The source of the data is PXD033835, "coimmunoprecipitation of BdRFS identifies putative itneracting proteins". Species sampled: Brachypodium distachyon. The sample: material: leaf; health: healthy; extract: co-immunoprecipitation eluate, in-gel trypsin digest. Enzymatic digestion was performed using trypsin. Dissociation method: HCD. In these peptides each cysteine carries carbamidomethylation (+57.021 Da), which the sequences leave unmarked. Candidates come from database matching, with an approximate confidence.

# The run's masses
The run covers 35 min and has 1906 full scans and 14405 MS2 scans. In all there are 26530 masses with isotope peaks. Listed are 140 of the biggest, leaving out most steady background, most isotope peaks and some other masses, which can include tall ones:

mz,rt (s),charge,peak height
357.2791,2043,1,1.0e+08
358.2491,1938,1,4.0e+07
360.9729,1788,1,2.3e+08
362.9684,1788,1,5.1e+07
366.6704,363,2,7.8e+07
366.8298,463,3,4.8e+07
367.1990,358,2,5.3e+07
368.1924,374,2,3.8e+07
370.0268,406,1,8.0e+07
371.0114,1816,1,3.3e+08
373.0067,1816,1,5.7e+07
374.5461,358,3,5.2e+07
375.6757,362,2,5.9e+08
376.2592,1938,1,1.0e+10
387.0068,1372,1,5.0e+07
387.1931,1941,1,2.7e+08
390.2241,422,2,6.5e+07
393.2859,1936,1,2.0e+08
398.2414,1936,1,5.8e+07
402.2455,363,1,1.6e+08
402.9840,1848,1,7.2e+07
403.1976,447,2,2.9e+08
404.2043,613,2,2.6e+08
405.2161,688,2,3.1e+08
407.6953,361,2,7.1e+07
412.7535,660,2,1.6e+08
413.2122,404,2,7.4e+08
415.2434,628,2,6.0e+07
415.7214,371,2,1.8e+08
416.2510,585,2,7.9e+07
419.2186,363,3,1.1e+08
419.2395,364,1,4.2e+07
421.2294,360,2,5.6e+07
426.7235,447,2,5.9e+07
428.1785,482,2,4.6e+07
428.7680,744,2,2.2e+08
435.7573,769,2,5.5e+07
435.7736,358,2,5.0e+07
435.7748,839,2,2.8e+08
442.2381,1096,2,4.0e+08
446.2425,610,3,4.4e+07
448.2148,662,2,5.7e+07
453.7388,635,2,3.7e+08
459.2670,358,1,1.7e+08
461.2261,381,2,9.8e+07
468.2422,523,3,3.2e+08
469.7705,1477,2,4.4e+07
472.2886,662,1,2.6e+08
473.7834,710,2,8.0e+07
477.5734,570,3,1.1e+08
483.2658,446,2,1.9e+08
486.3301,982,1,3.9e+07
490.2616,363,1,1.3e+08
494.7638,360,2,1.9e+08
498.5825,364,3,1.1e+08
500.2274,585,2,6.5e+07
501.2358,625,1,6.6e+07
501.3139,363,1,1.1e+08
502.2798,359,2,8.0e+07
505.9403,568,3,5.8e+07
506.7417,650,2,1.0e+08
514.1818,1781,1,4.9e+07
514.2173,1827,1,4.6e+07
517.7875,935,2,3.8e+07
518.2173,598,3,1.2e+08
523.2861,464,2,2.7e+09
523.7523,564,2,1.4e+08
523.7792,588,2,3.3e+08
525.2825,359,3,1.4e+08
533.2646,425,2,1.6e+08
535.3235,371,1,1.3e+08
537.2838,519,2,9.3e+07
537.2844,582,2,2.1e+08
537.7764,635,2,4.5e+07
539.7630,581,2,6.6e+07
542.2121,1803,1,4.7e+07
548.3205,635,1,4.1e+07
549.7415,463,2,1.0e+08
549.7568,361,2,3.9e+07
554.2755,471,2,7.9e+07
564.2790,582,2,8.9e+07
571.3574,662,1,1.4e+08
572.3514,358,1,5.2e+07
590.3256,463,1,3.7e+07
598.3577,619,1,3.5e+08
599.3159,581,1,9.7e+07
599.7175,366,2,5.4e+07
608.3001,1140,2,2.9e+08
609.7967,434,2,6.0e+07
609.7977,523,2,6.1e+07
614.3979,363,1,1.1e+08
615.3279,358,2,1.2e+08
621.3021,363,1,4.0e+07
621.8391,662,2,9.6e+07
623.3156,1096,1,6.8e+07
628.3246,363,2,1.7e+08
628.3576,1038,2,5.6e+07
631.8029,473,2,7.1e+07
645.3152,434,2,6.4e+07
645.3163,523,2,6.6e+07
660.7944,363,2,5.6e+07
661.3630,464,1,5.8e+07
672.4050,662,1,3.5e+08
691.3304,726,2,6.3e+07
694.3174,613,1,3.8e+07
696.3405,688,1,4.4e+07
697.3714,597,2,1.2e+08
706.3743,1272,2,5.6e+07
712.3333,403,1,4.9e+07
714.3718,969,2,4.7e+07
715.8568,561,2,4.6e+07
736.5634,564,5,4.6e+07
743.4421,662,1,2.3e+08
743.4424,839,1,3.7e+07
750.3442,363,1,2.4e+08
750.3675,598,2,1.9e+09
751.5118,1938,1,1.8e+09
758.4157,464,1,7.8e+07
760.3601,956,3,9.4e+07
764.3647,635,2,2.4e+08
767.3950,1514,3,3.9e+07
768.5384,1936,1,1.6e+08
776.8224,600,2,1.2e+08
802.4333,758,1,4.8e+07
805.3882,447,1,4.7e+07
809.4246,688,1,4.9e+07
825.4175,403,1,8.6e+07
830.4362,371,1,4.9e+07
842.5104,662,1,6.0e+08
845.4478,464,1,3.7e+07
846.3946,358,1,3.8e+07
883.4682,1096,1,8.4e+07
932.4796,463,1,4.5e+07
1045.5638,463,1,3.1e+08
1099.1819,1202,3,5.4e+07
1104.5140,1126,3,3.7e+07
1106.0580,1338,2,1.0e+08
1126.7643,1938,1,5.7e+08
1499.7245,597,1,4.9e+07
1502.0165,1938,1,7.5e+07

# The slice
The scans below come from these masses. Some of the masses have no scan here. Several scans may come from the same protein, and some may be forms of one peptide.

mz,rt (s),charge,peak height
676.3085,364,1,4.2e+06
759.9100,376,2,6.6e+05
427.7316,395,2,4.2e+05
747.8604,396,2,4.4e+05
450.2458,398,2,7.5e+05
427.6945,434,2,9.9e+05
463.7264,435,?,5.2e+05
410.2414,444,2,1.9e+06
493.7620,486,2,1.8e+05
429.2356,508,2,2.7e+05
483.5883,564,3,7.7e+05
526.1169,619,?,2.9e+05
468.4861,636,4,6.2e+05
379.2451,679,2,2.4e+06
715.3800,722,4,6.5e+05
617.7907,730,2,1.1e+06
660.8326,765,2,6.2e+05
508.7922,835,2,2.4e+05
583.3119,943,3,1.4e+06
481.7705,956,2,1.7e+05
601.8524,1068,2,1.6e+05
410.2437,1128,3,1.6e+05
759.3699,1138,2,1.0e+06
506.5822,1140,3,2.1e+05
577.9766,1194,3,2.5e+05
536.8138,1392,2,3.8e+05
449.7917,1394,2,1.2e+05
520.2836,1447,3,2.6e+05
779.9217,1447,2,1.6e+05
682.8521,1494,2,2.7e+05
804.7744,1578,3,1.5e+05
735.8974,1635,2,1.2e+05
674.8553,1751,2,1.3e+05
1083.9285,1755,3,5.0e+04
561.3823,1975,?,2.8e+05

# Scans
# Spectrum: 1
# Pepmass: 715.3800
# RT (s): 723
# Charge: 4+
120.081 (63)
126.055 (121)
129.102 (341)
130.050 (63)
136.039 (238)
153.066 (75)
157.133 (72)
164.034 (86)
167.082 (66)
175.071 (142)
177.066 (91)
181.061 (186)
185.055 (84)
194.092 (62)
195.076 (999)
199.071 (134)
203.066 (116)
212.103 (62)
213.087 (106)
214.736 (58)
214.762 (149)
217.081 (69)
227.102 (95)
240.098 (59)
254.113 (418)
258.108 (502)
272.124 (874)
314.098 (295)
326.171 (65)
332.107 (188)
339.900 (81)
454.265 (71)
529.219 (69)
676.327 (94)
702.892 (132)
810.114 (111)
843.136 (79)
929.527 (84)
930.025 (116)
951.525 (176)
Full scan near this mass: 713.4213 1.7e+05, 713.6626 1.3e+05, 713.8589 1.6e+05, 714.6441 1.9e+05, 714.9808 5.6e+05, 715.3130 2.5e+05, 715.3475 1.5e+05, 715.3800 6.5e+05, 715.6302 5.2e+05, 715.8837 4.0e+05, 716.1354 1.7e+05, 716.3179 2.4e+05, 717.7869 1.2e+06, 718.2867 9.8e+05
Matched peaks: nothing assigned
Candidates, best first: unassigned

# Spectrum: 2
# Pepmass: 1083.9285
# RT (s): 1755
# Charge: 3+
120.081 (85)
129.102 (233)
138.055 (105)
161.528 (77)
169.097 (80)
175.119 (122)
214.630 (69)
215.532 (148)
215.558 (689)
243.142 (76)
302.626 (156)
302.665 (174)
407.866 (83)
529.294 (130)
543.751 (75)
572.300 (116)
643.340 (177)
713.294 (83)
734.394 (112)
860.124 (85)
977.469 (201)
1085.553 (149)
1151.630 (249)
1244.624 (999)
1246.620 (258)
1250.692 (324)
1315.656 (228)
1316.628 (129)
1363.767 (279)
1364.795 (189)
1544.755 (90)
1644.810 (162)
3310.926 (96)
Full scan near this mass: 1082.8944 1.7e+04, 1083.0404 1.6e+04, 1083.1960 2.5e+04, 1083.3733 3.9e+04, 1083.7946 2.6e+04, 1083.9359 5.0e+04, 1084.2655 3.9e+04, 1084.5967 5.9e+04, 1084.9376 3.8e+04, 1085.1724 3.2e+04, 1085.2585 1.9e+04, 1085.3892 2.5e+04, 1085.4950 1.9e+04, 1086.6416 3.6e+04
Matched peaks: 175.119 (y1), 734.394 (y6), 977.469 (y9), 1244.624 (y12), 1315.656 (y13), 1644.810 (y16), 243.142 (b3), 1151.630 (b12), 1250.692 (b13), 1363.767 (b14), 169.097 (b2-NH3)
Candidates, best first:
#1 KGGPGITQADLLVINKTDLAPAVGADLSVMER, probability 90%
Source protein: Urease accessory protein G (LOC100845792, I1HGD4)

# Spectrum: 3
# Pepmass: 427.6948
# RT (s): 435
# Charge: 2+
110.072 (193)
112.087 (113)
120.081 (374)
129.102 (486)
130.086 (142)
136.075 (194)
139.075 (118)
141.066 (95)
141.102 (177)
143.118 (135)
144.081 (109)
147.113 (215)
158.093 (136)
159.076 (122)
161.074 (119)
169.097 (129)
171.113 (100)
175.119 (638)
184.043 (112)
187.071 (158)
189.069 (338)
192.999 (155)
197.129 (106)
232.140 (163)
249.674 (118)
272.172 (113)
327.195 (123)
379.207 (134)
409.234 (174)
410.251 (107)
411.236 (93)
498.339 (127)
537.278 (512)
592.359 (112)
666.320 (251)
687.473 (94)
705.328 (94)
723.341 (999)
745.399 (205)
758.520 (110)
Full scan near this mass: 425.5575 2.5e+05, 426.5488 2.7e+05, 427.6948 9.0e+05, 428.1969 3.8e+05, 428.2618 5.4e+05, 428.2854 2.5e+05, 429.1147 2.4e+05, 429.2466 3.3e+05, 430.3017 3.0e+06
Matched peaks: 175.119 (y1), 232.140 (y2), 379.207 (y3), 537.278 (y5), 666.320 (y6), 723.341 (y7), 189.069 (b2), 158.093 (y1-NH3), 705.328 (y7-H2O), 161.074 (a2), 141.066 (GT-H2O internal), 159.076 (GT internal), 187.071 (GE internal), 112.087 (imm. R-NH3), 120.081 (imm. F)
Candidates, best first:
#1 MGEGTFGR, probability 99%
Source protein: dual-specificity kinase (LOC100822739, I1HP06)

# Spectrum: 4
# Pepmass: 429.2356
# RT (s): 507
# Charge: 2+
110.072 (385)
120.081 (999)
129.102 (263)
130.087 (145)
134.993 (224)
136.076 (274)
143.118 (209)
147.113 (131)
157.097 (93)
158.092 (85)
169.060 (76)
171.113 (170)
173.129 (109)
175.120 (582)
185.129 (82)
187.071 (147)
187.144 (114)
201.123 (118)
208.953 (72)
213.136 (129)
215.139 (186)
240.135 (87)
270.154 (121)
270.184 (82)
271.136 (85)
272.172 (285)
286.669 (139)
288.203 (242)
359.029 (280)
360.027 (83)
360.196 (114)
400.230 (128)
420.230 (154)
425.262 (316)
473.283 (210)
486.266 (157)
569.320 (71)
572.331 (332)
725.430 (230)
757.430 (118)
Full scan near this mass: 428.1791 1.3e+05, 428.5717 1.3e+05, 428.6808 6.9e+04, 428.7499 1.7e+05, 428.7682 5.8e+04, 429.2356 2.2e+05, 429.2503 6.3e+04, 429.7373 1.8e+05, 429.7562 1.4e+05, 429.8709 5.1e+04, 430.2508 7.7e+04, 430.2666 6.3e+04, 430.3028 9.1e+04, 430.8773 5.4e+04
Matched peaks: 175.120 (y1), 288.203 (y2), 425.262 (y3), 572.331 (y4), 286.669 (y4++), 187.071 (b2), 158.092 (y1-NH3), 169.060 (b2-H2O), 420.230 (precursor-H2O++), 129.102 (GV-CO internal), 157.097 (GV internal), 110.072 (imm. H), 120.081 (imm. F)
Candidates, best first:
#1 EGVFHLR, probability 99%
Source protein: Alanine aminotransferase 2 (BRADI_1g59220v3, A0A2K2DSF5)

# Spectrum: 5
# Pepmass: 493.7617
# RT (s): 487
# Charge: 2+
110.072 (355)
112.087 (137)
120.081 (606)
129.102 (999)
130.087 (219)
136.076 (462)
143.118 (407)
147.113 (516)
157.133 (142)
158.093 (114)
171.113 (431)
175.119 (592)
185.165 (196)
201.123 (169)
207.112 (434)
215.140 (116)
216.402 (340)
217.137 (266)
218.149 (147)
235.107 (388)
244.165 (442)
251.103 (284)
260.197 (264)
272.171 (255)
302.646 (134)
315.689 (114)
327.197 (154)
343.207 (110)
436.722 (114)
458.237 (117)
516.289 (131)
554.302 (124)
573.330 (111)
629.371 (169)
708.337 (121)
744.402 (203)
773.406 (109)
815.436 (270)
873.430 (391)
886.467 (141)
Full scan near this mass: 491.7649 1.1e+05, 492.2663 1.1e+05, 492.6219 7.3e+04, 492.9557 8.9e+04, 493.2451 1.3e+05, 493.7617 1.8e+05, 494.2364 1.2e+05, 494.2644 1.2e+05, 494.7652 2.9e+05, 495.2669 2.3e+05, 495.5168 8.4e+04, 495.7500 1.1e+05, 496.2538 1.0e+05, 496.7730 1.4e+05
Matched peaks: 147.113 (y1), 244.165 (y2), 873.430 (y8), 171.113 (b2), 129.102 (y1-H2O), 130.087 (y1-NH3), 143.118 (a2)
Candidates, best first:
#1 IGDQSELPK, probability 90%
Source protein: BING4 C-terminal domain-containing protein (LOC100821902, I1GLR1)

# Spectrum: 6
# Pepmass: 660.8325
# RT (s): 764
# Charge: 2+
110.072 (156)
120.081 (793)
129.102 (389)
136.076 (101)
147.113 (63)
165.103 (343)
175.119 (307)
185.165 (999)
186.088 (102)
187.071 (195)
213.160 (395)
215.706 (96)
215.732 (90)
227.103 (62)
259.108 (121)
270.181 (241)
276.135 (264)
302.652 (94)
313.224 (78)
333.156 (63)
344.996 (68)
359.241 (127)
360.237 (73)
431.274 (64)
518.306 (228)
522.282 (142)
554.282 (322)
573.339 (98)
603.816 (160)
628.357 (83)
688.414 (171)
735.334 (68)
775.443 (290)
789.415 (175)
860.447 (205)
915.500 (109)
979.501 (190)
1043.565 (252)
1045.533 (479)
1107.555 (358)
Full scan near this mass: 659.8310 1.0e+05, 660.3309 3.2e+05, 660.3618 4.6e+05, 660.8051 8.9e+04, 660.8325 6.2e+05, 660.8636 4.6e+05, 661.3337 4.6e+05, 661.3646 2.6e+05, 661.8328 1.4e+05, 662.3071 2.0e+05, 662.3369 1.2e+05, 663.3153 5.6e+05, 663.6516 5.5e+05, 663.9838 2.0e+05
Matched peaks: 175.119 (y1), 359.241 (y3), 573.339 (y5), 789.415 (y7), 860.447 (y8), 1045.533 (y10), 276.135 (b2), 333.156 (b3), 259.108 (b2-NH3), 120.081 (imm. F)
Candidates, best first:
#1 FQGQATDVDIAR, probability 99%
Source protein: ATP-dependent Clp protease proteolytic subunit (LOC100842227, I1HEE5)

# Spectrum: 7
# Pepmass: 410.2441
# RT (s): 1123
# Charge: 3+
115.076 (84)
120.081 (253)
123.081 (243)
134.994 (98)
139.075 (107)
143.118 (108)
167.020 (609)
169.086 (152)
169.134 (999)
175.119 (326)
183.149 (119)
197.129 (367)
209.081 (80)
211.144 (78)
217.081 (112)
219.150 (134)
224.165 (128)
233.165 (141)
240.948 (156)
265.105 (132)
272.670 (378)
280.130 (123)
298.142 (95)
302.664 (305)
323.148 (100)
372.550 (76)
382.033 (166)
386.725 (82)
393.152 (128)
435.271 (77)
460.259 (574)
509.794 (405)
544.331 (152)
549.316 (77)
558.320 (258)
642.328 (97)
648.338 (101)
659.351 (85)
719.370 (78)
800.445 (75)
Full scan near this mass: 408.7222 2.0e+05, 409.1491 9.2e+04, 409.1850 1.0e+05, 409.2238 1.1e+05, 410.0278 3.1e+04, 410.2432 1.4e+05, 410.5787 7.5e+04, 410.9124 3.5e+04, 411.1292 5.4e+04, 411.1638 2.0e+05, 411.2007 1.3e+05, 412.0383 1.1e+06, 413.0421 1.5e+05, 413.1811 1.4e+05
Matched peaks: 175.119 (y1), 544.331 (y5), 272.670 (y5++), 386.725 (y7++), 460.259 (y8++), 509.794 (y9++), 558.320 (y10++), 372.550 (y10+++), 211.144 (b2), 642.328 (y6-NH3), 549.316 (y10-H2O++), 183.149 (a2), 120.081 (imm. F)
Candidates, best first:
#1 LPVFLDGGVRR, probability 50%
#2 IPVFLDGGVRR, probability 50%
The sequence fits with Ile and with Leu.
Source protein: (S)-2-hydroxy-acid oxidase (LOC100842068, I1GMI4)

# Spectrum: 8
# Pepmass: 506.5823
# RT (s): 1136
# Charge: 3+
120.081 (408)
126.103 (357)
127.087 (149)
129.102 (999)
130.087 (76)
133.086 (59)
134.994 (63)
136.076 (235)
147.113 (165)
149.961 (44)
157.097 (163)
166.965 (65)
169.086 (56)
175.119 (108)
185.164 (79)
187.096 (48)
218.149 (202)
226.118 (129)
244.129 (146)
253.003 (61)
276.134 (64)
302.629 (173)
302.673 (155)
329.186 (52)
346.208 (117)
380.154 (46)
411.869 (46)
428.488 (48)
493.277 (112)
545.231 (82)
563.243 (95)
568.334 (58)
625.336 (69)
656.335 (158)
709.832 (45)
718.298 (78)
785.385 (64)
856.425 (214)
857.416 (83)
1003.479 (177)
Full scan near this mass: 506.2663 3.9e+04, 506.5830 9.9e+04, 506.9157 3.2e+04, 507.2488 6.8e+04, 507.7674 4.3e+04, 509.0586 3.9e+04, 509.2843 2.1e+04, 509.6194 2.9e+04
Matched peaks: 147.113 (y1), 218.149 (y2), 346.208 (y3), 493.277 (y4), 656.335 (y5), 785.385 (y6), 856.425 (y7), 1003.479 (y8), 709.832 (y12++), 157.097 (b2), 130.087 (y1-NH3), 329.186 (y3-NH3), 129.102 (a2), 244.129 (a3), 276.134 (FQ internal), 120.081 (imm. F), 136.076 (imm. Y)
Candidates, best first:
#1 VGDDKFAEYFQAK, probability 99%
Source protein: Fungal lipase-type domain-containing protein (LOC100843563, I1HLP5)

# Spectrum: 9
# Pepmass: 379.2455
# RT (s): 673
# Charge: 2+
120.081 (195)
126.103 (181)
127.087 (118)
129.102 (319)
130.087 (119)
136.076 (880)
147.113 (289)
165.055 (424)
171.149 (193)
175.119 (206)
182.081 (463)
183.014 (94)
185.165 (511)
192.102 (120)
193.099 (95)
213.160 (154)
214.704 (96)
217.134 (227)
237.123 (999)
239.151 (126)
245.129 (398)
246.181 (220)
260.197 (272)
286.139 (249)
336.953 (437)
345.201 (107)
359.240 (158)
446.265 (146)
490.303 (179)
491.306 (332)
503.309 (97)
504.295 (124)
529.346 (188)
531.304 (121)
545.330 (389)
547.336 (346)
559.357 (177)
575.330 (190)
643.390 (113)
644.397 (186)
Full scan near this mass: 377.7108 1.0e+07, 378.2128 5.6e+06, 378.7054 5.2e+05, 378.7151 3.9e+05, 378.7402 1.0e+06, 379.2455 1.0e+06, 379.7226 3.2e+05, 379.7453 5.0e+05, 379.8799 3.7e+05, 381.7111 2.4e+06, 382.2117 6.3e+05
Matched peaks: 147.113 (y1), 260.197 (y2), 446.265 (y4), 545.330 (y5), 644.397 (y6), 213.160 (b2), 129.102 (y1-H2O), 130.087 (y1-NH3), 185.165 (a2), 286.139 (VAD internal)
Candidates, best first:
#1 IVVADLK, probability 90%
Source protein: Vacuolar proton pump subunit H (BRADI_1g25215v3, A0A0Q3GY51)

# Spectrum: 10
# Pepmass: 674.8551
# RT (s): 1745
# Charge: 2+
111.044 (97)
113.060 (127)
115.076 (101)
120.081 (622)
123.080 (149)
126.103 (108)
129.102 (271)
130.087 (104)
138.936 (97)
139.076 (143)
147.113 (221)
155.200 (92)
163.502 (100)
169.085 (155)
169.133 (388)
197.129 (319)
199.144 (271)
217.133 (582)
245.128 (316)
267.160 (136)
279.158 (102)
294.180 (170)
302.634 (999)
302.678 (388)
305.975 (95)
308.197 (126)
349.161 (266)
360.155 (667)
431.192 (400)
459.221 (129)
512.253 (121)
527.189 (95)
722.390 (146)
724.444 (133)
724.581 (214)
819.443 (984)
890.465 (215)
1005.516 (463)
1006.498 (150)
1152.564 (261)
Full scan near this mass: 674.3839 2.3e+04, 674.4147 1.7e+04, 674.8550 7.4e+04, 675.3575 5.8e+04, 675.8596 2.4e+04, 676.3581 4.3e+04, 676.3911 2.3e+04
Matched peaks: 147.113 (y1), 294.180 (y2), 512.253 (y4), 722.390 (y6), 819.443 (y7), 1005.516 (y9), 1152.564 (y10), 197.129 (b2), 459.221 (b4), 129.102 (y1-H2O), 130.087 (y1-NH3), 169.133 (a2), 308.197 (PPL internal), 360.155 (PFD internal), 431.192 (PFDA internal), 120.081 (imm. F)
Candidates, best first:
#1 VPFDAPPLSMFK, probability 99%
Source protein: Fungal lipase-type domain-containing protein (LOC100843563, I1HLP5)

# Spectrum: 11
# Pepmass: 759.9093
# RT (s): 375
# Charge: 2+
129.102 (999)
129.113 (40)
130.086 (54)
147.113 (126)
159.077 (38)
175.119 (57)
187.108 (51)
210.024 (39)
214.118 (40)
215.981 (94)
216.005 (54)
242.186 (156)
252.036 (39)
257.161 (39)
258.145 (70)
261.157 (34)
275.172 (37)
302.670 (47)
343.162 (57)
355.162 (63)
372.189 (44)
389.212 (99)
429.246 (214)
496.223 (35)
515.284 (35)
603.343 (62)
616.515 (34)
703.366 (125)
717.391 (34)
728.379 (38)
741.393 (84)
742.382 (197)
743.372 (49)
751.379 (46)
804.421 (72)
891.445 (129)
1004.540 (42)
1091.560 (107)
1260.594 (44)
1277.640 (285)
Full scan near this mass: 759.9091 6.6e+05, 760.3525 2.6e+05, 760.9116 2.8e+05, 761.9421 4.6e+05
Matched peaks: 147.113 (y1), 275.172 (y2), 389.212 (y3), 603.343 (y5), 717.391 (y6), 804.421 (y7), 891.445 (y8), 1004.540 (y9), 1091.560 (y10), 1277.640 (y12), 703.366 (y13++), 242.186 (b2), 515.284 (b5), 129.102 (y1-H2O), 130.086 (y1-NH3), 257.161 (y2-H2O), 258.145 (y2-NH3), 372.189 (y3-NH3), 1260.594 (y12-NH3)
Candidates, best first:
#1 IKGESLSSNTLNQK, probability 99%
Source protein: Subtilisin-like protease (LOC100826868, A0A2K2CVQ1)

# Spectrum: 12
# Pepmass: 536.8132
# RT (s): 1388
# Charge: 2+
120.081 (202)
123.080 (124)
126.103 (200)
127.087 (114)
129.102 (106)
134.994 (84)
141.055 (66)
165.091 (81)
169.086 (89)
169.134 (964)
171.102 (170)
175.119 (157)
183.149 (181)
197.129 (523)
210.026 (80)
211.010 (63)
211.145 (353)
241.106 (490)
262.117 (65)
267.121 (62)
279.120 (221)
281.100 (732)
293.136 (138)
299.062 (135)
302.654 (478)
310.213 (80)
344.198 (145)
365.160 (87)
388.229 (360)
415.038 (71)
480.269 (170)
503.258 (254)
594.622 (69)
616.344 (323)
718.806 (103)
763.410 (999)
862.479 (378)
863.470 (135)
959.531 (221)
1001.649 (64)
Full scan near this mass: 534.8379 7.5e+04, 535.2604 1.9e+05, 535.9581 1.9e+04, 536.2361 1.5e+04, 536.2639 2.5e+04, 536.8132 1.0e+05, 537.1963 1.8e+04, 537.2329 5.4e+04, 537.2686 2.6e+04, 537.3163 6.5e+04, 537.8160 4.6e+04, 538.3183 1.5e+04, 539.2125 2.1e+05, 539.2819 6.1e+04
Matched peaks: 175.119 (y1), 388.229 (y4), 503.258 (y5), 616.344 (y6), 763.410 (y7), 862.479 (y8), 959.531 (y9), 480.269 (y9++), 211.145 (b2), 310.213 (b3), 183.149 (a2), 344.198 (PVF internal), 120.081 (imm. F)
Candidates, best first:
#1 LPVFLDGGVR, probability 50%
#2 IPVFLDGGVR, probability 50%
The sequence fits with Ile and with Leu.
Source protein: (S)-2-hydroxy-acid oxidase (LOC100842068, I1GMI4)

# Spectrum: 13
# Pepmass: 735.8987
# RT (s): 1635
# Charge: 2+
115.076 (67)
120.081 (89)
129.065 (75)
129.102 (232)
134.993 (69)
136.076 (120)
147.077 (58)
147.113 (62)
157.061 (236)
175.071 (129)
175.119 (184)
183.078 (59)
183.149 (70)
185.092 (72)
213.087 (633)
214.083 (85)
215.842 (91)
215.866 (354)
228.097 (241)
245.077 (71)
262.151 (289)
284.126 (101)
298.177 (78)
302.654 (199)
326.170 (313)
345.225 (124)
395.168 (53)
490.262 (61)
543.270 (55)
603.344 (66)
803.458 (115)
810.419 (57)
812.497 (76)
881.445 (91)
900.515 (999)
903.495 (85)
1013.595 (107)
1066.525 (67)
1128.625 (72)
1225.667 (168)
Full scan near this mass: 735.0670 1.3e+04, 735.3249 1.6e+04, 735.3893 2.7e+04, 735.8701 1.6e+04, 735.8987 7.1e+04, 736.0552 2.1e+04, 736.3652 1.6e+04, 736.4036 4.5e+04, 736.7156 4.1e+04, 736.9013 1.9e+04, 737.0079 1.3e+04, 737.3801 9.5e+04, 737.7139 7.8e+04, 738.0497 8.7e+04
Matched peaks: 175.119 (y1), 262.151 (y2), 490.262 (y4), 603.344 (y5), 803.458 (y7), 900.515 (y8), 1013.595 (y9), 1128.625 (y10), 1225.667 (y11), 175.071 (b2), 157.061 (b2-H2O), 228.097 (b3-H2O), 147.077 (a2), 185.092 (PS internal), 213.087 (PD internal), 284.126 (APD internal), 298.177 (LPS internal), 326.170 (PDL internal)
Candidates, best first:
#1 SSAPDLPSLLLDSR, probability 99%
Source protein: ATP-dependent Clp protease proteolytic subunit (LOC100841936, I1HFT6)

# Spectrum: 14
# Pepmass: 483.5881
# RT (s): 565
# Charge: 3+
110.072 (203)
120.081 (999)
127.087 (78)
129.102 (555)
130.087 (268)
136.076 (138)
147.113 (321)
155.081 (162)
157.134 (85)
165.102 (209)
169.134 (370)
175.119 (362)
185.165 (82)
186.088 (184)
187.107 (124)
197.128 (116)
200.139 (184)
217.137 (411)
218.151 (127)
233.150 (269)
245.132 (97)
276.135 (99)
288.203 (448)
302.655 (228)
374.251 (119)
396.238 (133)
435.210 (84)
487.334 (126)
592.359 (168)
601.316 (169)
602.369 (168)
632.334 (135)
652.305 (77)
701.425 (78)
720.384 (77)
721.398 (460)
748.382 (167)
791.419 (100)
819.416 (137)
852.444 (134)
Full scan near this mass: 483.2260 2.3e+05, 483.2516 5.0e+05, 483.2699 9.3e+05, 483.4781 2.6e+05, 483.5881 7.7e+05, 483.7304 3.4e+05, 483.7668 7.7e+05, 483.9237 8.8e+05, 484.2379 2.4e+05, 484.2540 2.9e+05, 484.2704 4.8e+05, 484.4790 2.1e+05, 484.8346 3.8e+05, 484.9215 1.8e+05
Against scan 6, this peptide measures about 128.09 Da heavier. Shared peaks include scan 6's b2. Moved by the same mass: that scan's y3 to 487.334 (y4 here), y5 to 701.425 (y6 here).
Matched peaks: 147.113 (y1), 374.251 (y3), 487.334 (y4), 602.369 (y5), 701.425 (y6), 276.135 (b2), 129.102 (y1-H2O), 130.087 (y1-NH3), 120.081 (imm. F)
Candidates, best first:
#1 FQGQATDVDIARK, probability 99%
Source protein: ATP-dependent Clp protease proteolytic subunit (LOC100842227, I1HEE5)

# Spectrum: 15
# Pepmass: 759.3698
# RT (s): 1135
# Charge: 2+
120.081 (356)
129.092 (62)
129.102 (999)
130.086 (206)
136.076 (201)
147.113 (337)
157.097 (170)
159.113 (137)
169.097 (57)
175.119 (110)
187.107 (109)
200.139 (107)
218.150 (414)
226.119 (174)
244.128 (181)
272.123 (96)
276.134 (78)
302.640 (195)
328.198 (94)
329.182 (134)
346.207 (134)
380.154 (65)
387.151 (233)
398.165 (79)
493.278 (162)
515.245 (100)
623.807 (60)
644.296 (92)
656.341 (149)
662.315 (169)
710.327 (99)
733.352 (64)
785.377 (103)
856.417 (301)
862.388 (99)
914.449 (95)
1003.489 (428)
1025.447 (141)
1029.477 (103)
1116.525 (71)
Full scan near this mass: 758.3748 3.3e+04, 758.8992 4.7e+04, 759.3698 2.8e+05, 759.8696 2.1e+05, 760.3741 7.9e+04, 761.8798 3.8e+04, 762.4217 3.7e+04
Same neutral mass as scan 8, at another charge and at about the same time. The peaks in common include that scan's y1, y2, y3, y4, y5, y6, y7 and y8.
Matched peaks: 147.113 (y1), 218.150 (y2), 346.207 (y3), 493.278 (y4), 656.341 (y5), 785.377 (y6), 856.417 (y7), 1003.489 (y8), 623.807 (y10++), 157.097 (b2), 272.123 (b3), 387.151 (b4), 515.245 (b5), 662.315 (b6), 733.352 (b7), 862.388 (b8), 1025.447 (b9), 130.086 (y1-NH3), 200.139 (y2-H2O), 328.198 (y3-H2O), 329.182 (y3-NH3), 644.296 (b6-H2O), 129.102 (a2), 244.128 (a3), 276.134 (FQ internal), 120.081 (imm. F), 136.076 (imm. Y)
Candidates, best first:
#1 VGDDKFAEYFQAK, probability 99%
Source protein: Fungal lipase-type domain-containing protein (LOC100843563, I1HLP5)

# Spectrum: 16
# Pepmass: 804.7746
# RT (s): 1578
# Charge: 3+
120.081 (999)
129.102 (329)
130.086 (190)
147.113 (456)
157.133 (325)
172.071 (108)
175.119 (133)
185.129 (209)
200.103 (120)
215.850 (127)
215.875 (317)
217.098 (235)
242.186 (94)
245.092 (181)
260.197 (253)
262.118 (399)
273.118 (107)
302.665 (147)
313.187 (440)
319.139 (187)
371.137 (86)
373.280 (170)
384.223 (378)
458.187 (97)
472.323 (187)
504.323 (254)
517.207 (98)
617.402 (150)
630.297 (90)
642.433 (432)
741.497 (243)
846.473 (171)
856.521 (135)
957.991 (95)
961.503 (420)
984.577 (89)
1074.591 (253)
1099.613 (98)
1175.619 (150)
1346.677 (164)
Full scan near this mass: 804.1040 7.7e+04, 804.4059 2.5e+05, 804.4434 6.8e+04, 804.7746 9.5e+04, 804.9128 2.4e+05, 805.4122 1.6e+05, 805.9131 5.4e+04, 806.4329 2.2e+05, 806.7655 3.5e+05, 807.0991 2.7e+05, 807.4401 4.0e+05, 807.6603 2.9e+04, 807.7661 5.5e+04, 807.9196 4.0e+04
Matched peaks: nothing assigned
Candidates, best first: unknown

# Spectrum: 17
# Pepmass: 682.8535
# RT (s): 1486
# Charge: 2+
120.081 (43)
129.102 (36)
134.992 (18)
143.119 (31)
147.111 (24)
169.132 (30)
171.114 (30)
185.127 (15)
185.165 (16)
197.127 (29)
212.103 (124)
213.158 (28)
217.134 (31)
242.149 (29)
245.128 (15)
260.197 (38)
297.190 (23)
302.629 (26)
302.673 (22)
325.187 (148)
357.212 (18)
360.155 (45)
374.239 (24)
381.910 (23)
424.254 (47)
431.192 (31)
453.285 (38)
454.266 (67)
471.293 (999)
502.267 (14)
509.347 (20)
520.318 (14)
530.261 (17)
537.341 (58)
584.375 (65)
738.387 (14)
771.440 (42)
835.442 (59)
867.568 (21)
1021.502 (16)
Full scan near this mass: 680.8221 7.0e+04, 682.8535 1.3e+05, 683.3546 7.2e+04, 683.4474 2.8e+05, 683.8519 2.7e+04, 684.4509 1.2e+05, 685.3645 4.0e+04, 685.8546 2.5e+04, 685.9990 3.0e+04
Compared with scan 10, the neutral mass is about 16.00 Da heavier. The peaks in common include scan 10's b2 and y1. Moved by the same mass: scan 10's y6 to 738.387, y7 to 835.442, y9 to 1021.502.
Matched peaks: 147.111 (y1), 738.387 (y6), 835.442 (y7), 1021.502 (y9), 197.127 (b2), 530.261 (b5), 129.102 (y1-H2O), 771.440 (y7-CH4SO), 169.132 (a2), 502.267 (a5), 120.081 (imm. F)
Candidates, best first:
#1 VPFDAPPLSM(ox)FK, probability 90%
Source protein: Fungal lipase-type domain-containing protein (LOC100843563, I1HLP5)

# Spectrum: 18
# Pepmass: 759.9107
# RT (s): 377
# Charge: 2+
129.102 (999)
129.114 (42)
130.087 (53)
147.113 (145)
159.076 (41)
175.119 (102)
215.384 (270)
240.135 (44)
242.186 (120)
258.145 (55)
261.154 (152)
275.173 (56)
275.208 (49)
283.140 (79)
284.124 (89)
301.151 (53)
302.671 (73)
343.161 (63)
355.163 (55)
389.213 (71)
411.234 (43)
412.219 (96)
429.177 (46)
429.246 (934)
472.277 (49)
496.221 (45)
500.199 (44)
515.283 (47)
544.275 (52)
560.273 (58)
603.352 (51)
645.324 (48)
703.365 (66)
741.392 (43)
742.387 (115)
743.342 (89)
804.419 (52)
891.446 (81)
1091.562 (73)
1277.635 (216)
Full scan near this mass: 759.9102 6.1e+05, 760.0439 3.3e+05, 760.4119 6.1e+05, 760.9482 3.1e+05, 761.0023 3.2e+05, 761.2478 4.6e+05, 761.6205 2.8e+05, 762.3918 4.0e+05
The same precursor as scan 11 and at about the same time. Shared peaks include that scan's y2, y3, y5, y7, y8, y10, y12 and y13++.
Matched peaks: 147.113 (y1), 275.173 (y2), 389.213 (y3), 603.352 (y5), 804.419 (y7), 891.446 (y8), 1091.562 (y10), 1277.635 (y12), 703.365 (y13++), 242.186 (b2), 515.283 (b5), 129.102 (y1-H2O), 130.087 (y1-NH3), 258.145 (y2-NH3)
Candidates, best first:
#1 IKGESLSSNTLNQK, probability 99%
Source protein: Subtilisin-like protease (LOC100826868, A0A2K2CVQ1)

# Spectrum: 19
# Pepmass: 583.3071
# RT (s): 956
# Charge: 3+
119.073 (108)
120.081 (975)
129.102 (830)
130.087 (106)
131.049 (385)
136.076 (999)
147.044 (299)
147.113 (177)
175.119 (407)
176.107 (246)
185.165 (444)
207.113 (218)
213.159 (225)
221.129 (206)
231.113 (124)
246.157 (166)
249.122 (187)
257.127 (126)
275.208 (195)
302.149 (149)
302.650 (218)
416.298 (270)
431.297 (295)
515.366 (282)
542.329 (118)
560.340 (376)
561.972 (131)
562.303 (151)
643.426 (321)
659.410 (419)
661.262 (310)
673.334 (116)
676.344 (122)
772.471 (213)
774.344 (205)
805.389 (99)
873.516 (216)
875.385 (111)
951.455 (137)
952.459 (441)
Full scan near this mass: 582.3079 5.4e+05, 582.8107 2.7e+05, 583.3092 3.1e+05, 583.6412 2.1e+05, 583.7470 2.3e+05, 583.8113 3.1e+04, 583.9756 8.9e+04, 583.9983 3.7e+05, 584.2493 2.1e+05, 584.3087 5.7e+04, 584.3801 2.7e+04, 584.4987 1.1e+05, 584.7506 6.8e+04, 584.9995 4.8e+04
Matched peaks: 175.119 (y1), 416.298 (y3), 515.366 (y4), 643.426 (y5), 772.471 (y6), 873.516 (y7), 661.262 (b5), 774.344 (b6), 561.972 (precursor-CH4SO+++), 562.303 (precursor-CH4SO+++ M+1)
Candidates, best first:
#1 (ac)-M(ox)DRAELTTEQVLKR, probability 99%
Source protein: Vacuolar proton pump subunit H (BRADI_1g25215v3, A0A0Q3GY51)

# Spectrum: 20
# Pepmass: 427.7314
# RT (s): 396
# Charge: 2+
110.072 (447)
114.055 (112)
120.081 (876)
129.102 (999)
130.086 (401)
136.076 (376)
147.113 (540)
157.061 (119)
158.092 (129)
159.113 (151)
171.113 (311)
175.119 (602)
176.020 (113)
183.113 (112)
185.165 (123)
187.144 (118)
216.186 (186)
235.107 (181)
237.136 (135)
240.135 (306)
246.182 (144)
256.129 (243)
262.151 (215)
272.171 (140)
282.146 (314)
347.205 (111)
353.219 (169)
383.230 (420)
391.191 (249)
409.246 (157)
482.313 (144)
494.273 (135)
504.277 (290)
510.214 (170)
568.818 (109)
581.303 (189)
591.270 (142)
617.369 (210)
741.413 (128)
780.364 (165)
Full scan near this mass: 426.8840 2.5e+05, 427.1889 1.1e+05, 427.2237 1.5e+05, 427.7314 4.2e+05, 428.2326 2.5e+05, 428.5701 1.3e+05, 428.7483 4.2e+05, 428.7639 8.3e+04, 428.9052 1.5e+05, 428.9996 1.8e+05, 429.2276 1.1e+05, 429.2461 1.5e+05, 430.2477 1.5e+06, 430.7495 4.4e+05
Matched peaks: 147.113 (y1), 246.182 (y2), 482.313 (y4), 741.413 (y6), 114.055 (b1), 510.214 (b4), 129.102 (y1-H2O), 130.086 (y1-NH3), 591.270 (b5-H2O), 110.072 (imm. H)
Candidates, best first:
#1 (ac)-AMQHVVK, probability 99%
Source protein: Long-chain-fatty-acid--CoA ligase (LOC100838694, I1HQ02)

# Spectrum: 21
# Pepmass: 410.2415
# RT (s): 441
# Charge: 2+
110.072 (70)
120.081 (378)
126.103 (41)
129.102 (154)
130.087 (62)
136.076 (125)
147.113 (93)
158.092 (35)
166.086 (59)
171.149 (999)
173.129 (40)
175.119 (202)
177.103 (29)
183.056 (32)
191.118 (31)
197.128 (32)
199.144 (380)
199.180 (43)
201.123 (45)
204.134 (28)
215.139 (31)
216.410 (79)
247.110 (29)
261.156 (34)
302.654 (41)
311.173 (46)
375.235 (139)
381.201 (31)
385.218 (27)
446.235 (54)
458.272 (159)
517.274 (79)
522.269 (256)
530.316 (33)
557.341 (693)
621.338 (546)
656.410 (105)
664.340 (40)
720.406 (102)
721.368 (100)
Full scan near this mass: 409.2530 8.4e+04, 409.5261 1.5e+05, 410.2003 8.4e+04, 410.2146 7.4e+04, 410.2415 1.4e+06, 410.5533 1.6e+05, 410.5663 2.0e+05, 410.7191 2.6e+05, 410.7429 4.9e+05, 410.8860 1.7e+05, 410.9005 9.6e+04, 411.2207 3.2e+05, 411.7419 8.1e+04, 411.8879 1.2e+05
Matched peaks: 175.119 (y1), 375.235 (y3), 522.269 (y4), 621.338 (y5), 311.173 (y5++), 720.406 (y6), 199.144 (b2), 158.092 (y1-NH3), 458.272 (y4-CH4SO), 557.341 (y5-CH4SO), 656.410 (y6-CH4SO), 171.149 (a2), 173.129 (SL-CO internal), 201.123 (SL internal), 247.110 (VM(ox) internal)
Candidates, best first:
#1 VVVM(ox)SLR, probability 99%
Source protein: Vacuolar proton pump subunit H (BRADI_1g25215v3, A0A0Q3GY51)

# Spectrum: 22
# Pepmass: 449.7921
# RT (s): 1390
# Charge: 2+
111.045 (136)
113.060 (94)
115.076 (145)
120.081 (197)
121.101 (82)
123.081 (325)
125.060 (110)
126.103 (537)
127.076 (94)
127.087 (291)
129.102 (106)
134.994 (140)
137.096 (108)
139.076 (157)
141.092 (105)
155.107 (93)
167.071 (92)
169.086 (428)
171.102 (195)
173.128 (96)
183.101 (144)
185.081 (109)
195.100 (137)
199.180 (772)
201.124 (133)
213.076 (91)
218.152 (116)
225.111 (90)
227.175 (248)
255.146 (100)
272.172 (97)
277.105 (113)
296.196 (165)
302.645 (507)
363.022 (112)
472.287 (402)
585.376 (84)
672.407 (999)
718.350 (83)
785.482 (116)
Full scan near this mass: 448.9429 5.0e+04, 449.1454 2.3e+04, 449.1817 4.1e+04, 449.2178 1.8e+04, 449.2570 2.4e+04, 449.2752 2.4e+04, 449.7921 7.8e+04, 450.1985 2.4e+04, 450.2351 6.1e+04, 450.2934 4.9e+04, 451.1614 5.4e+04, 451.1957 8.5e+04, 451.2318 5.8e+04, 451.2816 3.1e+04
Matched peaks: 472.287 (y4), 585.376 (y5), 672.407 (y6), 785.482 (y7), 227.175 (b2), 296.196 (b3-H2O), 199.180 (a2)
Candidates, best first:
#1 LLSLSPLR, probability 75%
#2 LLSLSLPR, probability 5%
The order of two neighbouring residues is in doubt.
Source protein: threonine--tRNA ligase (LOC100821121, I1I2N7), if the peptide is right

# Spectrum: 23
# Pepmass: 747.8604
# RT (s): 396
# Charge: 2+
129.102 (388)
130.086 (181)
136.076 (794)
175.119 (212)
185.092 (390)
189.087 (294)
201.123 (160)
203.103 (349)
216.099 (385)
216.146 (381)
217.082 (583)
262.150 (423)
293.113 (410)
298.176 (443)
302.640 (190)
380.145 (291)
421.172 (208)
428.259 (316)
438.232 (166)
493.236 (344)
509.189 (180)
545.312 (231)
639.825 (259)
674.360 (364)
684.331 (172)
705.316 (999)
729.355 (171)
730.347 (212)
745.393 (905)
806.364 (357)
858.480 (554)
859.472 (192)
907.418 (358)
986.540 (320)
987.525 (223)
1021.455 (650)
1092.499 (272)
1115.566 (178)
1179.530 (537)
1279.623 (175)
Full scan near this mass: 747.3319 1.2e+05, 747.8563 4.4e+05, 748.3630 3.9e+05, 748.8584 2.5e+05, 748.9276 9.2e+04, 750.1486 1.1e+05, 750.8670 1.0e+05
Matched peaks: 175.119 (y1), 262.150 (y2), 493.236 (y5), 705.316 (y7), 806.364 (y8), 907.418 (y9), 1021.455 (y10), 1092.499 (y11), 1179.530 (y12), 203.103 (b2), 185.092 (b2-H2O), 298.176 (b3-H2O)
Candidates, best first:
#1 TTLSANTTPDSSGSR, probability 99%
Source protein: CREG-like beta-barrel domain-containing protein (LOC100823180, I1I8P9)

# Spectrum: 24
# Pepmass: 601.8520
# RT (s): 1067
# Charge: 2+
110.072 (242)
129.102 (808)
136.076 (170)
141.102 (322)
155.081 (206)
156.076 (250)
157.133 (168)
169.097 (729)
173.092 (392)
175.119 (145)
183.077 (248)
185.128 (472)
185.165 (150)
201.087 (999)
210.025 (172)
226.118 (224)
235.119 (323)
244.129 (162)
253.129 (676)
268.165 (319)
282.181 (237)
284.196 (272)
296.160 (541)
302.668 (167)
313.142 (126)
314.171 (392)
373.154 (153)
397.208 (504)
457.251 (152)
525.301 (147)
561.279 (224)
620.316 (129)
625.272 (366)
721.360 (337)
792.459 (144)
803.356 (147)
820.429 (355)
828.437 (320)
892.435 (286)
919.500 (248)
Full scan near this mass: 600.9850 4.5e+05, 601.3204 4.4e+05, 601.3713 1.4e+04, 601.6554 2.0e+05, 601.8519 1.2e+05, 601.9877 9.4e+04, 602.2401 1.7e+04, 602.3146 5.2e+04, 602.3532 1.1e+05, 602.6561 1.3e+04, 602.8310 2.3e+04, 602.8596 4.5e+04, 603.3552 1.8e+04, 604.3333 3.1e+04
Matched peaks: 175.119 (y1), 457.251 (y4), 620.316 (y5), 721.360 (y6), 820.429 (y7), 919.500 (y8), 185.128 (b2), 284.196 (b3), 157.133 (a2), 136.076 (imm. Y)
Candidates, best first:
#1 LAVVVTYGQPR, probability 99%
Source protein: Fungal lipase-type domain-containing protein (LOC100843563, I1HLP5)

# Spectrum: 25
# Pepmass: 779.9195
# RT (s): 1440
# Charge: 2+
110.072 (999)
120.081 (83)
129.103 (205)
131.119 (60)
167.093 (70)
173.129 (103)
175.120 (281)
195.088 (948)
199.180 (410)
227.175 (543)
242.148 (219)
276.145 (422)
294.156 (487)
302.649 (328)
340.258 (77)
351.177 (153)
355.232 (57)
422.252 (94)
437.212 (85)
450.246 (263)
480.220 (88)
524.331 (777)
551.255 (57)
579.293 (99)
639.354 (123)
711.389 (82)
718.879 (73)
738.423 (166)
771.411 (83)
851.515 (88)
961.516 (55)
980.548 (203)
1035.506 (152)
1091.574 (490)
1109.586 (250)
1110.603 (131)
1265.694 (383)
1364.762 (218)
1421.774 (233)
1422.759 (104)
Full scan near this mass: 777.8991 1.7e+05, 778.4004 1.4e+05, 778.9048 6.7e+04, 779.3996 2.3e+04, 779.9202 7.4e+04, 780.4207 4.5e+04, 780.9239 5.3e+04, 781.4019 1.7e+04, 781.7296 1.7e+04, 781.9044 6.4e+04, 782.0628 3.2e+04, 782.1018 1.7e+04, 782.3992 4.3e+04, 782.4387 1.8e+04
Matched peaks: 175.120 (y1), 524.331 (y4), 639.354 (y5), 738.423 (y6), 851.515 (y7), 980.548 (y8), 1109.586 (y9), 1265.694 (y11), 1364.762 (y12), 1421.774 (y13), 711.389 (y13++), 195.088 (b2), 294.156 (b3), 351.177 (b4), 450.246 (b5), 579.293 (b6), 1035.506 (b10), 1091.574 (y9-H2O), 276.145 (b3-H2O), 167.093 (a2), 422.252 (a5), 771.411 (precursor-NH3++), 110.072 (imm. H)
Candidates, best first:
#1 HGVGVEEIVDHVLR, probability 99%
Source protein: Urease accessory protein G (LOC100845792, I1HGD4)

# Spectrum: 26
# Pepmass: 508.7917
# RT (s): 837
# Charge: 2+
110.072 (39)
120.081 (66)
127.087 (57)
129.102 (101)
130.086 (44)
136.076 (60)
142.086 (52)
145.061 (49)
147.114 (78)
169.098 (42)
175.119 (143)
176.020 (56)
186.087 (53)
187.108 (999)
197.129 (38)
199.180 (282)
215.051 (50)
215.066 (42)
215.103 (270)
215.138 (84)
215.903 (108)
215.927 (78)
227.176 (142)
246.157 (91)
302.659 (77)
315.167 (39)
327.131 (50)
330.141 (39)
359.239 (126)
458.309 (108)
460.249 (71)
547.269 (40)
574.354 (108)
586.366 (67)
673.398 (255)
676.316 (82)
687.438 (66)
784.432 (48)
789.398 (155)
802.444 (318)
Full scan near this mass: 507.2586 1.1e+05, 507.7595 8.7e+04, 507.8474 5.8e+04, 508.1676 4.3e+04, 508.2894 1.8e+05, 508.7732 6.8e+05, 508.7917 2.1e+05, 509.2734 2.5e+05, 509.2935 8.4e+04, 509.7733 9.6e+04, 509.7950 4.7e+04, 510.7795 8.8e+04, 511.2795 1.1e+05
Matched peaks: 147.114 (y1), 574.354 (y6), 687.438 (y7), 145.061 (b2), 330.141 (b4), 129.102 (y1-H2O), 130.086 (y1-NH3)
Candidates, best first:
#1 SGGQLGSGLIK, probability 90%
Source protein: Diacylglycerol kinase (LOC100839970, A0A0Q3H9F3)

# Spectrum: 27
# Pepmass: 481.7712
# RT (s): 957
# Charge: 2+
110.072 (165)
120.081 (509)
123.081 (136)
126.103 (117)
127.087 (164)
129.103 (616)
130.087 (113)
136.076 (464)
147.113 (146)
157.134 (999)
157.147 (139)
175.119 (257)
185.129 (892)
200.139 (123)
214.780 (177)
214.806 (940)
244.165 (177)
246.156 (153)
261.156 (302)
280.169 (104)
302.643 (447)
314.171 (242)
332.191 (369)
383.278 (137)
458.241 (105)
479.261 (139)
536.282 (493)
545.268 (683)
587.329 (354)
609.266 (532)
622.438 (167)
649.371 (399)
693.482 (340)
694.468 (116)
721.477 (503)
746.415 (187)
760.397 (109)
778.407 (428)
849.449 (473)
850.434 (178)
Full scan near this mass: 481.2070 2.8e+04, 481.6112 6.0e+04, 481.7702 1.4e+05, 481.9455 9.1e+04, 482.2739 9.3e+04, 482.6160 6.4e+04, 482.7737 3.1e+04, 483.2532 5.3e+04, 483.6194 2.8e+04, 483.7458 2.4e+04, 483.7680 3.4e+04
Matched peaks: 147.113 (y1), 261.156 (y3), 332.191 (y4), 479.261 (y5), 536.282 (y6), 649.371 (y7), 778.407 (y8), 849.449 (y9), 185.129 (b2), 314.171 (b3), 129.103 (y1-H2O), 130.087 (y1-NH3), 760.397 (y8-H2O), 157.134 (a2), 120.081 (imm. F)
Candidates, best first:
#1 IAELGFAGGK, probability 99%
Source protein: XS domain-containing protein (LOC100841373, I1H9I6)

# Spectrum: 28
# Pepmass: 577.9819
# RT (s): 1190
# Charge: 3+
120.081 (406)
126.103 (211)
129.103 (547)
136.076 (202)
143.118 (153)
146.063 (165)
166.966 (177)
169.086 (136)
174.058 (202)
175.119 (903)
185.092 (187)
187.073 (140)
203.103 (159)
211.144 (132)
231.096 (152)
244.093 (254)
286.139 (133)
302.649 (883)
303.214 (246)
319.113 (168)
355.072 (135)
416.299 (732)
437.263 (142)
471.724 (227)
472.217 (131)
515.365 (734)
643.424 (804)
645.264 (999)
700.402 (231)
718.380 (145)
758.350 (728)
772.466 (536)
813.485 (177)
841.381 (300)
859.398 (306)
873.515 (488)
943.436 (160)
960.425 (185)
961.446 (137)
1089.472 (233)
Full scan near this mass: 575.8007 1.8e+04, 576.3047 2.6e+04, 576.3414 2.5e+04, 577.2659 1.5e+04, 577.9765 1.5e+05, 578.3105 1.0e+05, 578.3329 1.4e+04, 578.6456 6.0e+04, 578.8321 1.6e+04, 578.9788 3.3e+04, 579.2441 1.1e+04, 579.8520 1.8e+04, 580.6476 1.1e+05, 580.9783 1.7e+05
Compared with scan 19, this peptide measures about 15.98 Da lighter. The peaks in common include scan 19's y1, y3, y4, y5, y6 and y7.
Matched peaks: 175.119 (y1), 303.214 (y2), 416.299 (y3), 515.365 (y4), 643.424 (y5), 772.466 (y6), 873.515 (y7), 437.263 (y7++), 174.058 (b1), 645.264 (b5), 758.350 (b6), 859.398 (b7), 841.381 (b7-H2O), 471.724 (b8-H2O++), 472.217 (b8-NH3++), 146.063 (a1), 185.092 (TT-H2O internal), 203.103 (TT internal), 231.096 (TE internal)
Candidates, best first:
#1 (ac)-MDRAELTTEQVLKR, probability 90%
Source protein: Vacuolar proton pump subunit H (BRADI_1g25215v3, A0A0Q3GY51)

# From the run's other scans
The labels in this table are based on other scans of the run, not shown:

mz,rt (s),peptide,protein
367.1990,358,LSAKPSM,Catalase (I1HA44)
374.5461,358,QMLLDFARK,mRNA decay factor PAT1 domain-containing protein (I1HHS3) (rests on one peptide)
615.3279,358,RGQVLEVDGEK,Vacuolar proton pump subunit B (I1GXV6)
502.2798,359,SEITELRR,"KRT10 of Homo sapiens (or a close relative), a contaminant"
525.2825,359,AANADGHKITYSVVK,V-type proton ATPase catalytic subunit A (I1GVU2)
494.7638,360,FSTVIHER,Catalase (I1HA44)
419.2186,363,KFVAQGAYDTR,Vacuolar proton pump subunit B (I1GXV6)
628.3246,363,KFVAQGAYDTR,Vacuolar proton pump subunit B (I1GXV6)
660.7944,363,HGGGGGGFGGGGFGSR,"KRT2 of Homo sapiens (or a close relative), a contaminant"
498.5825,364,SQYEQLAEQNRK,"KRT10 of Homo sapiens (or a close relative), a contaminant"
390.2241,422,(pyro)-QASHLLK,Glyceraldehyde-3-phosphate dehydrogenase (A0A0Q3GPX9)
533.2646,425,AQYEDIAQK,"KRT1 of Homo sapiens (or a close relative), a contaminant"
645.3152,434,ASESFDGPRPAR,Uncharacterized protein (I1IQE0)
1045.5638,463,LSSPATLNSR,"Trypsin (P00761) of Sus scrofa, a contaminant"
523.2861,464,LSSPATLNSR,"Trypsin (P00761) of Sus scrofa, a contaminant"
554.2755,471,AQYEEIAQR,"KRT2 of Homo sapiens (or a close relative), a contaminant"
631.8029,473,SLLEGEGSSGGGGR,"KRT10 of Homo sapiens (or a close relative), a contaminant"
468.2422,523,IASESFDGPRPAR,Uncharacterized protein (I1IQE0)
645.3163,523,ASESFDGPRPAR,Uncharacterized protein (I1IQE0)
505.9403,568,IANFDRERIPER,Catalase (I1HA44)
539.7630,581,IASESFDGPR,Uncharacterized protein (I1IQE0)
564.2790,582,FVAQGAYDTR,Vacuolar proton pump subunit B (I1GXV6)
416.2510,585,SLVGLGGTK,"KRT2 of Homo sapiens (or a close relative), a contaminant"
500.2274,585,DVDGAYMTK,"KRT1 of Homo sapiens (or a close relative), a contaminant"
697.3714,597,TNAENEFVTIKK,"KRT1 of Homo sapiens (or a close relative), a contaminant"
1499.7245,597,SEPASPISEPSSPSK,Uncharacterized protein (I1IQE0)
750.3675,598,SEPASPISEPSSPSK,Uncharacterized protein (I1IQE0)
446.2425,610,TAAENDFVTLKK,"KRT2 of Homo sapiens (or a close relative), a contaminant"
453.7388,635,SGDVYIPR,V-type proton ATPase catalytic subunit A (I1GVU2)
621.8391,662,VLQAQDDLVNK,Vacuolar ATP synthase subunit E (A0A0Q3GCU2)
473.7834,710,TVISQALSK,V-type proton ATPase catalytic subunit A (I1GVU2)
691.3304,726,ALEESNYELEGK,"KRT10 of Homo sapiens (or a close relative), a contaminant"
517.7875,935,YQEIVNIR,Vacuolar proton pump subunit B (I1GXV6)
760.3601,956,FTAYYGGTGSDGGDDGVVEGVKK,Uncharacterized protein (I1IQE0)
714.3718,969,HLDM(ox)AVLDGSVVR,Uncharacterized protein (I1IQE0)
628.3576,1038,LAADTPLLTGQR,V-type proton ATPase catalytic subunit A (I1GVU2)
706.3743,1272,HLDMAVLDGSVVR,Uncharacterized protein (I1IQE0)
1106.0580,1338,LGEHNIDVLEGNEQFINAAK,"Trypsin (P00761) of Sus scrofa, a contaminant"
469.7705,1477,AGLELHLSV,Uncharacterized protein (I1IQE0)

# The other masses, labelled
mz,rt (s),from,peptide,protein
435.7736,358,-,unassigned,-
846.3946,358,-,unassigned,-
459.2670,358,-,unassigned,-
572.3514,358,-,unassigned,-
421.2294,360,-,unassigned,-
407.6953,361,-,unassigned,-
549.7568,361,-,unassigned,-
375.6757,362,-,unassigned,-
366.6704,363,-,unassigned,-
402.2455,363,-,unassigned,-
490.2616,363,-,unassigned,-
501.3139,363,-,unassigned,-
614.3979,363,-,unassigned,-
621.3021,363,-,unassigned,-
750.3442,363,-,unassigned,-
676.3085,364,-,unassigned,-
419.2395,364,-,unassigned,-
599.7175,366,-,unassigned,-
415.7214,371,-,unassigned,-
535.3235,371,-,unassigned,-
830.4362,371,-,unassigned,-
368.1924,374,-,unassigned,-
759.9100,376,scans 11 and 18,IKGESLSSNTLNQK,Subtilisin-like protease (A0A2K2CVQ1)
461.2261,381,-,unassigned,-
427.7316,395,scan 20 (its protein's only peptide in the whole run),(ac)-AMQHVVK,Long-chain-fatty-acid--CoA ligase (I1HQ02) (rests on one peptide)
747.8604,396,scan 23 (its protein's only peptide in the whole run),TTLSANTTPDSSGSR,CREG-like beta-barrel domain-containing protein (I1I8P9) (rests on one peptide)
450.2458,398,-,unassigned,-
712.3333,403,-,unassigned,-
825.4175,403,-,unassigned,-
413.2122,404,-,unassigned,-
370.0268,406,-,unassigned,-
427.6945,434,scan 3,MGEGTFGR,dual-specificity kinase (I1HP06)
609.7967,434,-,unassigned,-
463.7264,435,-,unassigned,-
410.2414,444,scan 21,VVVM(ox)SLR,Vacuolar proton pump subunit H (A0A0Q3GY51)
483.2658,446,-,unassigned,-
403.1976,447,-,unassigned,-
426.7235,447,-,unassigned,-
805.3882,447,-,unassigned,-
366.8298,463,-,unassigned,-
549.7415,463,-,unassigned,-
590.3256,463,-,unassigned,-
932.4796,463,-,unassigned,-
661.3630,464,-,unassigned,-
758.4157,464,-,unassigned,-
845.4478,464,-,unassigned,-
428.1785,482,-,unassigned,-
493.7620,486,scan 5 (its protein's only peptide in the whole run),IGDQSELPK,BING4 C-terminal domain-containing protein (I1GLR1) (rests on one peptide)
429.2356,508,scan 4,EGVFHLR,Alanine aminotransferase 2 (A0A2K2DSF5)
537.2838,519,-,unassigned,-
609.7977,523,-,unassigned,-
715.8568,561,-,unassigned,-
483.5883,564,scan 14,FQGQATDVDIARK,ATP-dependent Clp protease proteolytic subunit (I1HEE5)
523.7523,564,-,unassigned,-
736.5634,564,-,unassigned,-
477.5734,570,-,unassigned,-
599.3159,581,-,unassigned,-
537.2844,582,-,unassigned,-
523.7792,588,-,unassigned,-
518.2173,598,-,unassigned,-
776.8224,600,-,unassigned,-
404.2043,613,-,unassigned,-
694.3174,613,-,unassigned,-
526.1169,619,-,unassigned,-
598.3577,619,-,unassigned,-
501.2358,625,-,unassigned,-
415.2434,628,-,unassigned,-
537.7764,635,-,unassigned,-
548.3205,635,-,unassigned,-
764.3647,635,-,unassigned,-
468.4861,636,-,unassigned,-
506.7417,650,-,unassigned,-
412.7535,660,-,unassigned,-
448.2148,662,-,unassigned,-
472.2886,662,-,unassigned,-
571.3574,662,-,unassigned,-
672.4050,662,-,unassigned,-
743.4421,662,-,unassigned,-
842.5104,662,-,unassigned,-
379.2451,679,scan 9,IVVADLK,Vacuolar proton pump subunit H (A0A0Q3GY51)
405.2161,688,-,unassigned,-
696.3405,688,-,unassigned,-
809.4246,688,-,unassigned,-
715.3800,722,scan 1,unassigned,-
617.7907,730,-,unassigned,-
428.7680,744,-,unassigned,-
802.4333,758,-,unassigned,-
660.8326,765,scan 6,FQGQATDVDIAR,ATP-dependent Clp protease proteolytic subunit (I1HEE5)
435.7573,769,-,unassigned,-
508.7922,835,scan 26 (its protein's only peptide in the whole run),SGGQLGSGLIK,Diacylglycerol kinase (A0A0Q3H9F3) (rests on one peptide)
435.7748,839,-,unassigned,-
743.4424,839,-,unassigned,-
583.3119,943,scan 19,(ac)-M(ox)DRAELTTEQVLKR,Vacuolar proton pump subunit H (A0A0Q3GY51)
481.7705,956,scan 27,IAELGFAGGK,XS domain-containing protein (I1H9I6)
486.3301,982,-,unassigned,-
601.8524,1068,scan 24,LAVVVTYGQPR,Fungal lipase-type domain-containing protein (I1HLP5)
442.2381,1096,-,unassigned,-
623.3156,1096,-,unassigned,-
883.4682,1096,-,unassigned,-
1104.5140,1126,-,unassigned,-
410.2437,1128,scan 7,LPVFLDGGVRR (I or L uncertain),(S)-2-hydroxy-acid oxidase (I1GMI4)
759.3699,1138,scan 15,VGDDKFAEYFQAK,Fungal lipase-type domain-containing protein (I1HLP5)
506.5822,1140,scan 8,VGDDKFAEYFQAK,Fungal lipase-type domain-containing protein (I1HLP5)
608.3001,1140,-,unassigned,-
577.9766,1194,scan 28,(ac)-MDRAELTTEQVLKR,Vacuolar proton pump subunit H (A0A0Q3GY51)
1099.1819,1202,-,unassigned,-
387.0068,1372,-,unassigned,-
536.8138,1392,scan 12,LPVFLDGGVR (I or L uncertain),(S)-2-hydroxy-acid oxidase (I1GMI4)
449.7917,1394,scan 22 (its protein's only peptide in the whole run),LLSLSPLR (uncertain),"threonine--tRNA ligase (I1I2N7), if the peptide is right (rests on one peptide)"
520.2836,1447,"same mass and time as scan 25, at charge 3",HGVGVEEIVDHVLR,Urease accessory protein G (I1HGD4)
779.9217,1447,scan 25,HGVGVEEIVDHVLR,Urease accessory protein G (I1HGD4)
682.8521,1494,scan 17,VPFDAPPLSM(ox)FK,Fungal lipase-type domain-containing protein (I1HLP5)
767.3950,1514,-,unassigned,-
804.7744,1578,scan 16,unassigned,-
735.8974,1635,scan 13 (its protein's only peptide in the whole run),SSAPDLPSLLLDSR,ATP-dependent Clp protease proteolytic subunit (I1HFT6) (rests on one peptide)
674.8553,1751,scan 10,VPFDAPPLSMFK,Fungal lipase-type domain-containing protein (I1HLP5)
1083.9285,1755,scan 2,KGGPGITQADLLVINKTDLAPAVGADLSVMER,Urease accessory protein G (I1HGD4)
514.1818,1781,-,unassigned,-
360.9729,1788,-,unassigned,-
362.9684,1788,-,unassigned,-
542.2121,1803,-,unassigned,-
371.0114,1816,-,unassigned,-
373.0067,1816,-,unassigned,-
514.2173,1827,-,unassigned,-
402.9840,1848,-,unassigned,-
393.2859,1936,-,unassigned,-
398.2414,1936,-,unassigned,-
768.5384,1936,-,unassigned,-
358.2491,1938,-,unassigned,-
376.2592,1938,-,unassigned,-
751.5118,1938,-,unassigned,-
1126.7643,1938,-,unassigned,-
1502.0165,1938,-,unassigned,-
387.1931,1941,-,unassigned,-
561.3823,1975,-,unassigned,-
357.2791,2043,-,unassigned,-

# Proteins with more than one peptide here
- Scans 2 and 25: 2 peptides of Urease accessory protein G (LOC100845792, I1HGD4). These scans cover residues 215-246 and 264-277 of its 288 residues.
- Scans 6 and 14: 2 peptides of ATP-dependent Clp protease proteolytic subunit (LOC100842227, I1HEE5). These scans cover residues 212-224 of its 293 residues.
- Scans 7 and 12: 2 peptides of (S)-2-hydroxy-acid oxidase (LOC100842068, I1GMI4). These scans cover residues 281-291 of its 369 residues.
- Scans 8, 10, 15, 17 and 24: 3 peptides of Fungal lipase-type domain-containing protein (LOC100843563, I1HLP5). These scans cover residues 373-396 and 418-429 of its 528 residues.
- Scans 9, 19, 21 and 28: 3 peptides of Vacuolar proton pump subunit H (BRADI_1g25215v3, A0A0Q3GY51). These scans cover residues 1-14, 331-337 and 466-472 of its 511 residues.